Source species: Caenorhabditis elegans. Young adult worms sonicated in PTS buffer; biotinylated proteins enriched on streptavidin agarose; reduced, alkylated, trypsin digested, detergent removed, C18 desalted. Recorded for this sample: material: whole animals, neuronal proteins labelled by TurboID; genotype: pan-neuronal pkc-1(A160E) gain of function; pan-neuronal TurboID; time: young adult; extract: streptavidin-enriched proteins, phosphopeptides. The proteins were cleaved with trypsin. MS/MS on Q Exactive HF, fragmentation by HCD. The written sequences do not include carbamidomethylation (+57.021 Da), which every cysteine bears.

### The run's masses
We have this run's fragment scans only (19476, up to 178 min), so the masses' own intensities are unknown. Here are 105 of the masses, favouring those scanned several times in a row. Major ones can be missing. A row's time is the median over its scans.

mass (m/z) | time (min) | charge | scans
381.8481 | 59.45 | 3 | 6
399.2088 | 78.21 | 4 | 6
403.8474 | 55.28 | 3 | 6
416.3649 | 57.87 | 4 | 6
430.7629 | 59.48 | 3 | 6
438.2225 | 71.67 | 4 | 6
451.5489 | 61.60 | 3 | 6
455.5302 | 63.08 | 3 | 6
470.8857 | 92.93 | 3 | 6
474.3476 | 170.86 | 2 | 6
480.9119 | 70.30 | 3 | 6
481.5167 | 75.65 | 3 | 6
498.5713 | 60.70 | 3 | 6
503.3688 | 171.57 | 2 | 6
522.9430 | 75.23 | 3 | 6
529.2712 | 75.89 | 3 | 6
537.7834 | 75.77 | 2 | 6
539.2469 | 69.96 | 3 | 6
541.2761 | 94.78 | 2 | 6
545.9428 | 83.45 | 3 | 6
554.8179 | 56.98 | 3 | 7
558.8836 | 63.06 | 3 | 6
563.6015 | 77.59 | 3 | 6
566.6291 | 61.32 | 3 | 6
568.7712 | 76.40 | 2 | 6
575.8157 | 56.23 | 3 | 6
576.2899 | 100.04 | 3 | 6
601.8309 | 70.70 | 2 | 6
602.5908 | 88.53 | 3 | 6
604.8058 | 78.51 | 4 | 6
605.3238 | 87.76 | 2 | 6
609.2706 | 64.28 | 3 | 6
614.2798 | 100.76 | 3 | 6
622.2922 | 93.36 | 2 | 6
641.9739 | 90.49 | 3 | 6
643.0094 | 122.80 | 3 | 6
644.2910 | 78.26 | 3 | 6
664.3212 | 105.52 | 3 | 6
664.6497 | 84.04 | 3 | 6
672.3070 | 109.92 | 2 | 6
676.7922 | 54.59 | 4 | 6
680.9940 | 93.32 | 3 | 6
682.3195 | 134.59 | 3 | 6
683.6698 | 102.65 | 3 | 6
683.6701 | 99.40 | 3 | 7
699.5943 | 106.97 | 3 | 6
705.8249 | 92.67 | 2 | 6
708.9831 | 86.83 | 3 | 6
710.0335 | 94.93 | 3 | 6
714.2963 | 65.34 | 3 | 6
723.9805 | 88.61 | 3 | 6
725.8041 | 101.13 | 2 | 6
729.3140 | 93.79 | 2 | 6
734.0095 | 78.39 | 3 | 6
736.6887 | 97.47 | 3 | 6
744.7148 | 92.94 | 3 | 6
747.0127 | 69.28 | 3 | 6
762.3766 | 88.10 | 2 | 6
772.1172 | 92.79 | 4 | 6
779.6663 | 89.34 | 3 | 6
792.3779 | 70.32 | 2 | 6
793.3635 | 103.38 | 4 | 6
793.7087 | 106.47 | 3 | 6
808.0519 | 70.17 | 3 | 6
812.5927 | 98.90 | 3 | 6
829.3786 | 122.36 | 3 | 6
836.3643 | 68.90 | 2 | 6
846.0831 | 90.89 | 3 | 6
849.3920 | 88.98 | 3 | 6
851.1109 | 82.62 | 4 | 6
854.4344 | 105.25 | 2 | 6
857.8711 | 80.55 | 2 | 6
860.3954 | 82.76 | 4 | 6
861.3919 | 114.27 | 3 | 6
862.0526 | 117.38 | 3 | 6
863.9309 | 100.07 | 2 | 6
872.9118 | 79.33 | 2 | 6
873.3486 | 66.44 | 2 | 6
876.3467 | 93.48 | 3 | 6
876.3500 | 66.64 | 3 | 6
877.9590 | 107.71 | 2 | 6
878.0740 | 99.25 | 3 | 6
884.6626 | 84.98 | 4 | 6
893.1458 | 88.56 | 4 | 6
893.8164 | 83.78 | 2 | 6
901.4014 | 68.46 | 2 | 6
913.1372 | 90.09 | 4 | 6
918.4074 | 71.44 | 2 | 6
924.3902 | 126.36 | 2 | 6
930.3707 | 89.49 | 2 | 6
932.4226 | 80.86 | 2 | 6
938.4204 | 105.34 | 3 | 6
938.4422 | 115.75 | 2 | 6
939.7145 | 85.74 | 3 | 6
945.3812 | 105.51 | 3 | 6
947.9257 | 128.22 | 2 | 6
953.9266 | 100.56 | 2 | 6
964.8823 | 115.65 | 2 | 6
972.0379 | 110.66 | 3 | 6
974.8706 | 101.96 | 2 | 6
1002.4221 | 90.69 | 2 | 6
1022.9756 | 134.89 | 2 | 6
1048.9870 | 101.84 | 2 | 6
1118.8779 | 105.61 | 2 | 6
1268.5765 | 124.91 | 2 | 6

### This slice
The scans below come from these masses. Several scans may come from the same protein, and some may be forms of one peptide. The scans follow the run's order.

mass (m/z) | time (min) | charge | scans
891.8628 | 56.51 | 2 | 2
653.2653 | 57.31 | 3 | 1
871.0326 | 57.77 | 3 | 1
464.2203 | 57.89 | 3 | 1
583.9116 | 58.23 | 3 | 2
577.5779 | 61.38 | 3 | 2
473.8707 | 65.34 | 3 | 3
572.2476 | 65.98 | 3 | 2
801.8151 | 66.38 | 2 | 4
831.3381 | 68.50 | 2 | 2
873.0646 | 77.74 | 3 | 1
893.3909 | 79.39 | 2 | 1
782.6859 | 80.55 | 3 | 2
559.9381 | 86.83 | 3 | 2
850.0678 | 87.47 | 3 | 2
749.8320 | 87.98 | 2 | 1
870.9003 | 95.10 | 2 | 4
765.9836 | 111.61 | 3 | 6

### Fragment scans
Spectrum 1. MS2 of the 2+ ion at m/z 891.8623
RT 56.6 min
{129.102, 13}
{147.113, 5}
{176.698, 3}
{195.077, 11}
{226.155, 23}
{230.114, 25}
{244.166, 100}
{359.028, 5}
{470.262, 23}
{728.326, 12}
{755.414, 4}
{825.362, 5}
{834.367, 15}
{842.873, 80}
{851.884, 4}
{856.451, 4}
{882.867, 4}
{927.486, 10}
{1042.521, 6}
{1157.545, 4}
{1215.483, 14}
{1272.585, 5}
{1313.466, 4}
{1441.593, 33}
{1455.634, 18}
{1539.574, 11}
Sequence: TQNS[Phospho]DDDATREPEPK
Reliability: secure
Alternative assignments: none close
From: Proteasomal ubiquitin receptor ADRM1 homolog (rpn-13, Q09289)
Labelled peaks: y1-H2O = 129.102, y1 = 147.113, y2-H2O = 226.155, b2 = 230.114, y2 = 244.166, y4 = 470.262, y13-H3PO4(2+) = 728.326, y6 = 755.414, prec-H3PO4(2+) = 842.873, y7 = 856.451, prec-H2O(2+) = 882.867, y8 = 927.486, y9 = 1042.521, y10 = 1157.545, b11-H3PO4 = 1215.483, y11 = 1272.585, b11 = 1313.466, b13-H3PO4 = 1441.593, y13-H3PO4 = 1455.634, b13 = 1539.574

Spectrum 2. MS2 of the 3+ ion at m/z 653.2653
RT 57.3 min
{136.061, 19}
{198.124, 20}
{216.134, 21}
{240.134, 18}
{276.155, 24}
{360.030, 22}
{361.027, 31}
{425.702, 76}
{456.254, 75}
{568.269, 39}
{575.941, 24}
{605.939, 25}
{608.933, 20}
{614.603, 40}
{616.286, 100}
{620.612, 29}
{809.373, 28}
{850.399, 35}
Sequence: KSSAS[Phospho]TT[Phospho]PTSPHCPSPR
Reliability: outside chance
Alternative assignments: KSS[Phospho]ASTT[Phospho]PTSPHCPSPR (outside chance); KS[Phospho]SASTT[Phospho]PTSPHCPSPR (outside chance); KSS[Phospho]AS[Phospho]TTPTSPHCPSPR (outside chance)
From: Raf homolog serine/threonine-protein kinase (lin-45, Q07292), if the peptide is right
Labelled peaks for the first candidate: b2-H2O = 198.124, b2 = 216.134, y7(2+) = 425.702, y4 = 456.254, y10(2+) = 568.269, y5 = 616.286, prec-H3PO4(3+) = 620.612, y7 = 850.399

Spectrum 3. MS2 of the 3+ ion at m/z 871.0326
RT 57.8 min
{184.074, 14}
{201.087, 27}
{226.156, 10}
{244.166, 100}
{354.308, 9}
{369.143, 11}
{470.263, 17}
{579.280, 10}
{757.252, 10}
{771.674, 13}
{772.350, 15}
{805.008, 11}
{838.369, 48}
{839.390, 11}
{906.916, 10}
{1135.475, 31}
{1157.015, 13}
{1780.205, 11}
Sequence: AEGGEDAAKTQNS[Phospho]DDDATREPEPK
Reliability: outside chance
Alternative assignments: AEGGEDAAKT[Phospho]QNSDDDATREPEPK (outside chance); AEGGEDAAKTQNSDDDAT[Phospho]REPEPK (outside chance)
From: Proteasomal ubiquitin receptor ADRM1 homolog (rpn-13, Q09289), if the peptide is right
Labelled peaks for the first candidate: b2 = 201.087, y2-H2O = 226.156, y2 = 244.166, y4 = 470.263, y10(2+) = 579.280, prec-H3PO4(3+) = 838.369, y16-H3PO4(2+) = 906.916, b22-H3PO4(2+) = 1135.475, y22-H3PO4(2+) = 1157.015

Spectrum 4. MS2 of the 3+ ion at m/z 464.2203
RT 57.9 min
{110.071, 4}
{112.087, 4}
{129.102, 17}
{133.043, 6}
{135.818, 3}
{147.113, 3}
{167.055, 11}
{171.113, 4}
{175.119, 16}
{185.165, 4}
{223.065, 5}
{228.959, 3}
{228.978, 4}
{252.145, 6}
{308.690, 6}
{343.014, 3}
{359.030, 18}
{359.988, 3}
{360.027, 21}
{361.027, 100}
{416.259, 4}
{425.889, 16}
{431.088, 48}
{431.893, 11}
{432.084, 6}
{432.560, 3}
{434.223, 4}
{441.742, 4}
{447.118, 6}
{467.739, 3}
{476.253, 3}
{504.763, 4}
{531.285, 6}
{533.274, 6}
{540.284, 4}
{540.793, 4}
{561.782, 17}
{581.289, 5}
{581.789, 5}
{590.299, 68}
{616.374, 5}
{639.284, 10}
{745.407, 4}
Sequence: IGGGGS[Phospho]HEALKER
Reliability: secure
Alternative assignments: none close
From: Neuropeptide receptor npr-1 (npr-1, Q18534)
Labelled peaks: imm. H = 110.071, imm. R-NH3 = 112.087, b2 = 171.113, y1 = 175.119, y5(2+) = 308.690, y7(2+) = 441.742, y8-H3PO4(2+) = 476.253, y9-H3PO4(2+) = 504.763, y10-H3PO4(2+) = 533.274, y11-H3PO4(2+) = 561.782, y12-H3PO4(2+) = 590.299, y5 = 616.374, y12(2+) = 639.284, y6 = 745.407

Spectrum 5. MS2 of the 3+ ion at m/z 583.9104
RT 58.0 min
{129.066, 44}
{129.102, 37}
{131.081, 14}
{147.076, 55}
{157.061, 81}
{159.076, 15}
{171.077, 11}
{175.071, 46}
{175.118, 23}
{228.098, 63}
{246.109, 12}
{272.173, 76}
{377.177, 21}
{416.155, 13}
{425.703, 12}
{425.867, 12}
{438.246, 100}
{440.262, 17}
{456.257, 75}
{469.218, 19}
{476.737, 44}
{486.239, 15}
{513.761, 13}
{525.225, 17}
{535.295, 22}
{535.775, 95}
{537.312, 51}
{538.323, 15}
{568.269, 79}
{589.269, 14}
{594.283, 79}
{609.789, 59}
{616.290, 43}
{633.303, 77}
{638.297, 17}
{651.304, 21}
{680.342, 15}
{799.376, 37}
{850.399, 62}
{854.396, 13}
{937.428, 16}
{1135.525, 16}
Sequence: SSASTT[Phospho]PTSPHCPSPR
Reliability: probable
Alternative assignments: none close
From: Raf homolog serine/threonine-protein kinase (lin-45, Q07292)
Labelled peaks: int SA-CO = 131.081, a2 = 147.076, b2-H2O = 157.061, int SA = 159.076, b2 = 175.071, y1 = 175.118, b3-H2O = 228.098, b3 = 246.109, y2 = 272.173, y6(2+) = 377.177, y7(2+) = 425.703, y4-H2O = 438.246, y4 = 456.257, y8(2+) = 469.218, y10(2+) = 568.269, y11-H3PO4(2+) = 609.789, y5 = 616.290, y7 = 850.399, y8 = 937.428, y10 = 1135.525

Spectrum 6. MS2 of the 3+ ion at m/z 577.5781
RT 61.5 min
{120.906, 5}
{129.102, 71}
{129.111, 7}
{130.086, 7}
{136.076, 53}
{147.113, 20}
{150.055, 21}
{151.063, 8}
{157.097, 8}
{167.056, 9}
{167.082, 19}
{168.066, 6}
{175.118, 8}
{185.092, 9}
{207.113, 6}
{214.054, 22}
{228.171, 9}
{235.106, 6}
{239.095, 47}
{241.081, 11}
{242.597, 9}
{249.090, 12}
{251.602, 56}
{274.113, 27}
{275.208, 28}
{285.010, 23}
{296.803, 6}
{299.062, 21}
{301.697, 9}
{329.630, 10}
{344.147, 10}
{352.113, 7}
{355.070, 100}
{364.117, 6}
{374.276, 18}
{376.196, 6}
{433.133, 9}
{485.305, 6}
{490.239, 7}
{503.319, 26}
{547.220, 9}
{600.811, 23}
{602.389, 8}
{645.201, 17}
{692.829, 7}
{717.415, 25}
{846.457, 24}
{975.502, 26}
Sequence: TM[Oxidation]DS[Phospho]PQEEDVEVKK
Reliability: secure
Alternative assignments: none close
From: Putative choline-phosphate cytidylyltransferase (pcyt-1, P49583)
Labelled peaks: y1-H2O = 129.102, y1-NH3 = 130.086, y1 = 147.113, b2-CH4SO = 185.092, b2 = 249.090, y2 = 275.208, y5(2+) = 301.697, int EDV = 344.147, b3 = 364.117, y3 = 374.276, y4-H2O = 485.305, y4 = 503.319, y10(2+) = 600.811, y5 = 602.389, y12-H3PO4(2+) = 692.829, y6 = 717.415, y7 = 846.457, y8 = 975.502

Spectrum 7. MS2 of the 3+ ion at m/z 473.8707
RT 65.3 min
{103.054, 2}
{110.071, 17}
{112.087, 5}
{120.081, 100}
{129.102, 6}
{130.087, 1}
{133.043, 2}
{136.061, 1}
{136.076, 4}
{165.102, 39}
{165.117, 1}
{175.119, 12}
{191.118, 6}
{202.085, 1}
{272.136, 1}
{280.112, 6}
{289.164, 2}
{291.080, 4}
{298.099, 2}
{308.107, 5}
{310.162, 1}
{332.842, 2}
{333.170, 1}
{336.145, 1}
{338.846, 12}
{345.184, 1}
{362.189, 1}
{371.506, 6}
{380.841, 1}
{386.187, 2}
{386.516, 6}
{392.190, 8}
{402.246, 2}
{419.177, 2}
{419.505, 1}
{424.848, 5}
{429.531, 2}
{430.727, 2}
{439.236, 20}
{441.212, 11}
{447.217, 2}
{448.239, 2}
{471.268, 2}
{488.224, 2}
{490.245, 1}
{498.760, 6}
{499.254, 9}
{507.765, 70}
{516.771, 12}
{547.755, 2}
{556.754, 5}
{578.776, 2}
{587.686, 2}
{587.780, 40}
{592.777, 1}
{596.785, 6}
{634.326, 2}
Sequence: FCHSRYS[Phospho]LNR
Reliability: probable
Alternative assignments: FCHS[Phospho]RYSLNR (outside chance)
From: TWiK family of potassium channels protein 7 (twk-7, P34410)
Labelled peaks for the first candidate: imm. H = 110.071, imm. R-NH3 = 112.087, imm. F = 120.081, imm. C(cam) = 133.043, imm. Y = 136.076, y1 = 175.119, y2-NH3 = 272.136, a2 = 280.112, y2 = 289.164, int CH = 298.099, b2 = 308.107, y8(3+) = 371.506, y3 = 402.246, y9(3+) = 424.848, y7-H3PO4(2+) = 439.236, prec-H3PO4(3+) = 441.212, y4-H3PO4 = 471.268, y7(2+) = 488.224, y8-H3PO4(2+) = 507.765, y8-H2O(2+) = 547.755, y8(2+) = 556.754, y9-H3PO4(2+) = 587.780, y5-H3PO4 = 634.326

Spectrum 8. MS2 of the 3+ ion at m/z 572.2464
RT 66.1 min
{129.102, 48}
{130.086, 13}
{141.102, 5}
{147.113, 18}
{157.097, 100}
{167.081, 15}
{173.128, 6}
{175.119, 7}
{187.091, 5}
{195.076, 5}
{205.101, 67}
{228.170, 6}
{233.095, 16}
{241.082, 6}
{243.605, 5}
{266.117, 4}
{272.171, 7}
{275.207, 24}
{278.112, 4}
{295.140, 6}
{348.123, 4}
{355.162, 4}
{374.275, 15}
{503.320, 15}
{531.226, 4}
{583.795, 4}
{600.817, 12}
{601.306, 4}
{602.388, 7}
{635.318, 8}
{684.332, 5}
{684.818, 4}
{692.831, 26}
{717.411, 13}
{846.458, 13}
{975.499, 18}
Relative to scan 6, this peptide measures about 16.00 Da lighter. The peaks in common include that scan's y2, y3, y4, y5, y6, y7, y8 and y10(2+). Shifted by that mass: scan 6's b2 to 233.095, b3 to 348.123.
Sequence: TMDS[Phospho]PQEEDVEVKK
Reliability: secure
Alternative assignments: none close
From: Putative choline-phosphate cytidylyltransferase (pcyt-1, P49583)
Labelled peaks: y1-H2O = 129.102, y1-NH3 = 130.086, y1 = 147.113, a2 = 205.101, int VK = 228.170, b2 = 233.095, y2 = 275.207, b3 = 348.123, int PQE = 355.162, y3 = 374.275, y4 = 503.320, y10(2+) = 600.817, y5 = 602.388, y11-H3PO4(2+) = 635.318, y12-H3PO4(2+) = 692.831, y6 = 717.411, y7 = 846.458, y8 = 975.499

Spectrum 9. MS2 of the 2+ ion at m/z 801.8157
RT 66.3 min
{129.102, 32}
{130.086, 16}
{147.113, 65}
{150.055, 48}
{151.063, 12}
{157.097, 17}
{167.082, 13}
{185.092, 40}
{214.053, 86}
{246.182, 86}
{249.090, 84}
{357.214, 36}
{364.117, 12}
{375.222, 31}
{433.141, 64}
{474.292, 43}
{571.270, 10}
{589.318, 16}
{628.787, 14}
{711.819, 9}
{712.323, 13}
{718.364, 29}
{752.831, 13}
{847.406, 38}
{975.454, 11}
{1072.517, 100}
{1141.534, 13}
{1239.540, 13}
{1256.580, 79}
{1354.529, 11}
Compared with scan 6, this peptide measures about 128.10 Da lighter. Shared peaks include scan 6's b2, b3 and y1. Shifted by that mass: scan 6's y3 to 246.182 (y2 here), y4 to 375.222 (y3 here), y5 to 474.292 (y4 here), y6 to 589.318 (y5 here), y7 to 718.364 (y6 here).
Sequence: TM[Oxidation]DS[Phospho]PQEEDVEVK
Reliability: secure
Alternative assignments: none close
From: Putative choline-phosphate cytidylyltransferase (pcyt-1, P49583)
Labelled peaks: y1-H2O = 129.102, y1-NH3 = 130.086, y1 = 147.113, b2-CH4SO = 185.092, y2 = 246.182, b2 = 249.090, y3-H2O = 357.214, b3 = 364.117, y3 = 375.222, b4-H3PO4 = 433.141, y4 = 474.292, y10-H3PO4(2+) = 571.270, y5 = 589.318, y11-H3PO4(2+) = 628.787, y6 = 718.364, prec-H3PO4(2+) = 752.831, y7 = 847.406, y8 = 975.454, y9 = 1072.517, y10-H3PO4 = 1141.534, y11-H3PO4 = 1256.580, y11 = 1354.529

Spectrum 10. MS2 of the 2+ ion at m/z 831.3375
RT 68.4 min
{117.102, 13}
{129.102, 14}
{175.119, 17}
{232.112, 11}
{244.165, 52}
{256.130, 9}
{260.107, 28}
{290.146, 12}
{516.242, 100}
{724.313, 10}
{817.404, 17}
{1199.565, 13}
Sequence: VCSTS[Phospho]TETSIPEDR
Reliability: outside chance
Alternative assignments: VCS[Phospho]TSTETSIPEDR (outside chance); VCST[Phospho]STETSIPEDR (outside chance); VCSTST[Phospho]ETSIPEDR (outside chance)
From: E3 ubiquitin-protein ligase rpm-1 (rpm-1, Q17551)
Labelled peaks for the first candidate: y1 = 175.119, a2 = 232.112, b2 = 260.107, y2 = 290.146, y4 = 516.242, y7 = 817.404

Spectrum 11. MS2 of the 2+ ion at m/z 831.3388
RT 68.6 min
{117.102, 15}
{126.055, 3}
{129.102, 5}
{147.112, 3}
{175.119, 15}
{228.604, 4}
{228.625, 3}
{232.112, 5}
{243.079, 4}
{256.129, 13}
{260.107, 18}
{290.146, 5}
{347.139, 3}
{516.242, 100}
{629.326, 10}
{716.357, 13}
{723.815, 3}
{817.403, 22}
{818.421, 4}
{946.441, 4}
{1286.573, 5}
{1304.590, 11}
Sequence: VCSTS[Phospho]TETSIPEDR
Reliability: uncertain
Alternative assignments: VCST[Phospho]STETSIPEDR (outside chance); VCSTST[Phospho]ETSIPEDR (outside chance)
From: E3 ubiquitin-protein ligase rpm-1 (rpm-1, Q17551)
Labelled peaks for the first candidate: y1 = 175.119, a2 = 232.112, b2 = 260.107, y2 = 290.146, b3 = 347.139, y4 = 516.242, y5 = 629.326, y6 = 716.357, y7 = 817.403, y8 = 946.441, y12-H3PO4 = 1304.590

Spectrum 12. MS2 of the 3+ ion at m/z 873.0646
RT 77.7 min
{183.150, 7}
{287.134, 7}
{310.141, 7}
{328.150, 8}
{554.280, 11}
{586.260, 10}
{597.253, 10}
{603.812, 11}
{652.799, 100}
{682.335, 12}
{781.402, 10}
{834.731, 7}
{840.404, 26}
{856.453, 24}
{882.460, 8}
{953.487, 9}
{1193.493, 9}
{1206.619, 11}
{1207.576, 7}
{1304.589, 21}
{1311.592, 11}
Sequence: DRSSS[Phospho]APNINAINDEATVQHNQR
Reliability: outside chance
Alternative assignments: DRSS[Phospho]SAPNINAINDEATVQHNQR (outside chance); DRS[Phospho]SSAPNINAINDEATVQHNQR (outside chance)
From: Raf homolog serine/threonine-protein kinase (lin-45, Q07292)
Labelled peaks for the first candidate: y4 = 554.280, b6-H3PO4 = 586.260, b11(2+) = 597.253, y5 = 682.335, y6 = 781.402, prec-H3PO4(3+) = 840.404, y7 = 882.460, y8 = 953.487, b11 = 1193.493, y11 = 1311.592

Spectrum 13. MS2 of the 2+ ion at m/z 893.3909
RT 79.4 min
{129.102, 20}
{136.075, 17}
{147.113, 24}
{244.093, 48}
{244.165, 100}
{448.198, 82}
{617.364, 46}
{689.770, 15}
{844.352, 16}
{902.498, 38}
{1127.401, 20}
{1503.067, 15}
Sequence: DQASPM[Oxidation]AS[Phospho]PSTPLYPK
Reliability: uncertain
Alternative assignments: DQAS[Phospho]PM[Oxidation]ASPSTPLYPK (uncertain)
From: Raf homolog serine/threonine-protein kinase (lin-45, Q07292)
Labelled peaks for the first candidate: y1-H2O = 129.102, imm. Y = 136.075, y1 = 147.113, b2 = 244.093, y2 = 244.165, y5 = 617.364, y8 = 902.498

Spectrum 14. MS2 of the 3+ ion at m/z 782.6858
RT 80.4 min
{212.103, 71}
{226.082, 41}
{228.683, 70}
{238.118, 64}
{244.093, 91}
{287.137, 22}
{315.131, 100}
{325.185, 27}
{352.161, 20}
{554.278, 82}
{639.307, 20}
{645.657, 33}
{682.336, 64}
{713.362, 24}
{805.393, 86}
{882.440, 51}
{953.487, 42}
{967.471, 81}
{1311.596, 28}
Sequence: SS[Phospho]SAPNINAINDEATVQHNQR
Reliability: uncertain
Alternative assignments: S[Phospho]SSAPNINAINDEATVQHNQR (outside chance); SSS[Phospho]APNINAINDEATVQHNQR (outside chance)
From: Raf homolog serine/threonine-protein kinase (lin-45, Q07292)
Labelled peaks for the first candidate: int PN = 212.103, b3-H3PO4 = 244.093, b4-H3PO4 = 315.131, int PNI = 325.185, y4 = 554.278, b7-H3PO4 = 639.307, y5 = 682.336, y14(2+) = 805.393, y7 = 882.440, y8 = 953.487, y17(2+) = 967.471, y11 = 1311.596

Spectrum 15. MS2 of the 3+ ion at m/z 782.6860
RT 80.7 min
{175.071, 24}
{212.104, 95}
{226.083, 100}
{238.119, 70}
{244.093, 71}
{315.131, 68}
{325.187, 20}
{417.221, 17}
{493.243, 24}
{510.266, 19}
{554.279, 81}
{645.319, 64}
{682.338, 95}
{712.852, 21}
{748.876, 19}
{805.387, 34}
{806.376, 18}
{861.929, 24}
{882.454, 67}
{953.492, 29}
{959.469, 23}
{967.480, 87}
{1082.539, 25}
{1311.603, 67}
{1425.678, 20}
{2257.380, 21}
Sequence: SSS[Phospho]APNINAINDEATVQHNQR
Reliability: favoured
Alternative assignments: SS[Phospho]SAPNINAINDEATVQHNQR (outside chance); S[Phospho]SSAPNINAINDEATVQHNQR (outside chance)
From: Raf homolog serine/threonine-protein kinase (lin-45, Q07292)
Labelled peaks for the first candidate: b2 = 175.071, int PN = 212.104, b3-H3PO4 = 244.093, b4-H3PO4 = 315.131, int PNI = 325.187, y3 = 417.221, int PNINA = 510.266, y4 = 554.279, y5 = 682.338, y12(2+) = 712.852, y14(2+) = 805.387, y15(2+) = 861.929, y7 = 882.454, y8 = 953.492, y17(2+) = 967.480, y9 = 1082.539, y11 = 1311.603

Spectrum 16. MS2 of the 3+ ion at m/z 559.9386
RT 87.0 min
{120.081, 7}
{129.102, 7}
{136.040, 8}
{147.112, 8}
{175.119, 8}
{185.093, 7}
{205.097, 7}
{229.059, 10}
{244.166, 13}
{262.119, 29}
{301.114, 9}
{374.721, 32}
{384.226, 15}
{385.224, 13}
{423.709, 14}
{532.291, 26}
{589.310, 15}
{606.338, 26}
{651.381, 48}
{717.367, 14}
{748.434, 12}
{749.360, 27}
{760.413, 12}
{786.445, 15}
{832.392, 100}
Sequence: DRLFGQDPPAVAS[Phospho]PK
Reliability: secure
Alternative assignments: none close
From: Uncharacterized protein T19C3.3 (T19C3.3, Q10009)
Labelled peaks: imm. F = 120.081, y1-H2O = 129.102, y1 = 147.112, int FG = 205.097, y2 = 244.166, int GQD = 301.114, y8-H3PO4(2+) = 374.721, y4-H3PO4 = 384.226, b3 = 385.224, y8(2+) = 423.709, b4 = 532.291, b5 = 589.310, y7-H3PO4 = 651.381, b6 = 717.367, y8-H3PO4 = 748.434, y7 = 749.360, b7 = 832.392

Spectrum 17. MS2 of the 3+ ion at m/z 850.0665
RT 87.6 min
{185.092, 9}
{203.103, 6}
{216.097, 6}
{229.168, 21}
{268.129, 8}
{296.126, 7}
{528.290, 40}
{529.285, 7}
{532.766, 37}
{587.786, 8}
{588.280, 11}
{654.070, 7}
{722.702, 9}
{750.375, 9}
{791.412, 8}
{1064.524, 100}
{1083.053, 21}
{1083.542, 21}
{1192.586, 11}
Sequence: TTT[Phospho]PDGSQVYLLQPSQSHPQQR
Reliability: favoured
Alternative assignments: T[Phospho]TTPDGSQVYLLQPSQSHPQQR (outside chance); TT[Phospho]TPDGSQVYLLQPSQSHPQQR (outside chance)
From: Specificity protein transcription factor 3 (sptf-3, Q9XW26)
Labelled peaks for the first candidate: b2-H2O = 185.092, b2 = 203.103, int SQ = 216.097, y4 = 528.290, y9(2+) = 532.766, y10-H2O(2+) = 587.786, y10-NH3(2+) = 588.280, y13(2+) = 791.412, y9 = 1064.524, y10 = 1192.586

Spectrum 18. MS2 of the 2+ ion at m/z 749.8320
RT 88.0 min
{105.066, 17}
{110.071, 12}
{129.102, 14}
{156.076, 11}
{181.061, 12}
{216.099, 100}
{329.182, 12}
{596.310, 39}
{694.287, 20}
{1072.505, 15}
Sequence: SQIFDDVPAS[Phospho]PSR
Reliability: favoured
Alternative assignments: SQIFDDVPASPS[Phospho]R (outside chance)
From: Uncharacterized protein T19C3.3 (T19C3.3, Q10009)
Labelled peaks for the first candidate: b2 = 216.099, b3 = 329.182, y6-H3PO4 = 596.310, y6 = 694.287, y10-H3PO4 = 1072.505

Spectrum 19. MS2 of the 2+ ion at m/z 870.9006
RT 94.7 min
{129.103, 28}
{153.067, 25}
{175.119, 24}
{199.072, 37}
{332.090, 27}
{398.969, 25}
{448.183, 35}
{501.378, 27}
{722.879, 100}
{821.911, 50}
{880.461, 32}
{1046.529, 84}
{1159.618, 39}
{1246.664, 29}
Sequence: [Acetyl]-SS[Phospho]PTSLEEDGDIKLK
Reliability: favoured
Alternative assignments: [Acetyl]-S[Phospho]SPTSLEEDGDIKLK (outside chance)
From: Protein kinase C-like 3 (pkc-3, Q19266)
Labelled peaks for the first candidate: y1-H2O = 129.103, b2-H3PO4 = 199.072, y4 = 501.378, y13(2+) = 722.879, prec-H3PO4(2+) = 821.911, y9 = 1046.529, y10 = 1159.618, y11 = 1246.664

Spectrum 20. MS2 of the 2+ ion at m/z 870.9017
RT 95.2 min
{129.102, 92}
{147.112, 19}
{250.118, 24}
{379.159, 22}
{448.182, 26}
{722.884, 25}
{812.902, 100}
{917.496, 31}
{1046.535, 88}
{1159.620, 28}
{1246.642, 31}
Sequence: [Acetyl]-SS[Phospho]PTSLEEDGDIKLK
Reliability: favoured
Alternative assignments: [Acetyl]-S[Phospho]SPTSLEEDGDIKLK (outside chance)
From: Protein kinase C-like 3 (pkc-3, Q19266)
Labelled peaks for the first candidate: y1-H2O = 129.102, y1 = 147.112, y13(2+) = 722.884, y8 = 917.496, y9 = 1046.535, y10 = 1159.620, y11 = 1246.642

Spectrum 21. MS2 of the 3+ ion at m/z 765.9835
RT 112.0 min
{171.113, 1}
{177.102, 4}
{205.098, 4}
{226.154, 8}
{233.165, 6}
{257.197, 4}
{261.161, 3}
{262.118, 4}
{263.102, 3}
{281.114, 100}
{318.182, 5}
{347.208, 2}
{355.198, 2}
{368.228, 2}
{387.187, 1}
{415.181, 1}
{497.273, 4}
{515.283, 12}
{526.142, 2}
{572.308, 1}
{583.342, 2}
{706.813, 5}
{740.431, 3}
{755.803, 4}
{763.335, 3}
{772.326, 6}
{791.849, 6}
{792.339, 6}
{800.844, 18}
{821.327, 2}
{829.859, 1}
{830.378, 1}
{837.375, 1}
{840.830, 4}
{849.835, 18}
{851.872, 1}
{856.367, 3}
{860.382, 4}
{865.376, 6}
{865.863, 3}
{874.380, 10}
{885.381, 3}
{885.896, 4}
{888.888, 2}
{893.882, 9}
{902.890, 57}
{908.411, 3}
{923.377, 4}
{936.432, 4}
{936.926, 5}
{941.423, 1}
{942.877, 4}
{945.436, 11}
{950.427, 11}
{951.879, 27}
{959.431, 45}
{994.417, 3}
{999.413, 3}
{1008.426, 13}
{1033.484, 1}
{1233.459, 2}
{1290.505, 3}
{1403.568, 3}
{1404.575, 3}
Sequence: no confident match

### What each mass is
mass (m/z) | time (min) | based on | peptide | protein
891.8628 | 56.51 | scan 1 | TQNS[Phospho]DDDATREPEPK | rpn-13
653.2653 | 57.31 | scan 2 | KSSAS[Phospho]TT[Phospho]PTSPHCPSPR (only a guess) | lin-45, if the peptide is right
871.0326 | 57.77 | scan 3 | AEGGEDAAKTQNS[Phospho]DDDATREPEPK (only a guess) | rpn-13, if the peptide is right
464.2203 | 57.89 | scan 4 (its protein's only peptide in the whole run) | IGGGGS[Phospho]HEALKER | npr-1 (rests on one peptide)
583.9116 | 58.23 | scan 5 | SSASTT[Phospho]PTSPHCPSPR | lin-45
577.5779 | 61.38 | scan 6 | TM[Oxidation]DS[Phospho]PQEEDVEVKK | pcyt-1
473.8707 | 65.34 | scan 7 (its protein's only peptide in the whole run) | FCHSRYS[Phospho]LNR (site uncertain) | twk-7 (rests on one peptide)
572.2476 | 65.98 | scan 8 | TMDS[Phospho]PQEEDVEVKK | pcyt-1
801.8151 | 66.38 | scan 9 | TM[Oxidation]DS[Phospho]PQEEDVEVK | pcyt-1
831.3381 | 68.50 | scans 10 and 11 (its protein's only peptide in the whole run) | VCSTS[Phospho]TETSIPEDR (site uncertain) | rpm-1 (rests on one peptide)
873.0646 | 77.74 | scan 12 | DRSSS[Phospho]APNINAINDEATVQHNQR (site uncertain) | lin-45
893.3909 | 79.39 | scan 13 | DQASPM[Oxidation]AS[Phospho]PSTPLYPK (site uncertain) | lin-45
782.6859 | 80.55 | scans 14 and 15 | SSS[Phospho]APNINAINDEATVQHNQR (site uncertain) | lin-45
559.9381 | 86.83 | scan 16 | DRLFGQDPPAVAS[Phospho]PK | T19C3.3
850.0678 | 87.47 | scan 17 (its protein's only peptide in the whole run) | TTT[Phospho]PDGSQVYLLQPSQSHPQQR (site uncertain) | sptf-3 (rests on one peptide)
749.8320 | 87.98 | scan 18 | SQIFDDVPAS[Phospho]PSR (site uncertain) | T19C3.3
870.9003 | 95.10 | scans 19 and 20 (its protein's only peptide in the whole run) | [Acetyl]-SS[Phospho]PTSLEEDGDIKLK (site uncertain) | pkc-3 (rests on one peptide)
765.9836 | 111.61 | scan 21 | unlabelled | -

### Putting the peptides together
- Scans 5, 12, 13, 14 and 15: 4 peptides of Raf homolog serine/threonine-protein kinase (lin-45, Q07292). These scans cover residues 9-24, 40-55 and 308-330 of its 813 residues. Scan 2 may belong here too.
- Scans 6, 8 and 9: 2 peptides of Putative choline-phosphate cytidylyltransferase (pcyt-1, P49583). These scans cover residues 15-28 of its 362 residues.
- Scans 16 and 18: 2 peptides of Uncharacterized protein T19C3.3 (T19C3.3, Q10009). These scans cover residues 29-43 and 51-63 of its 92 residues.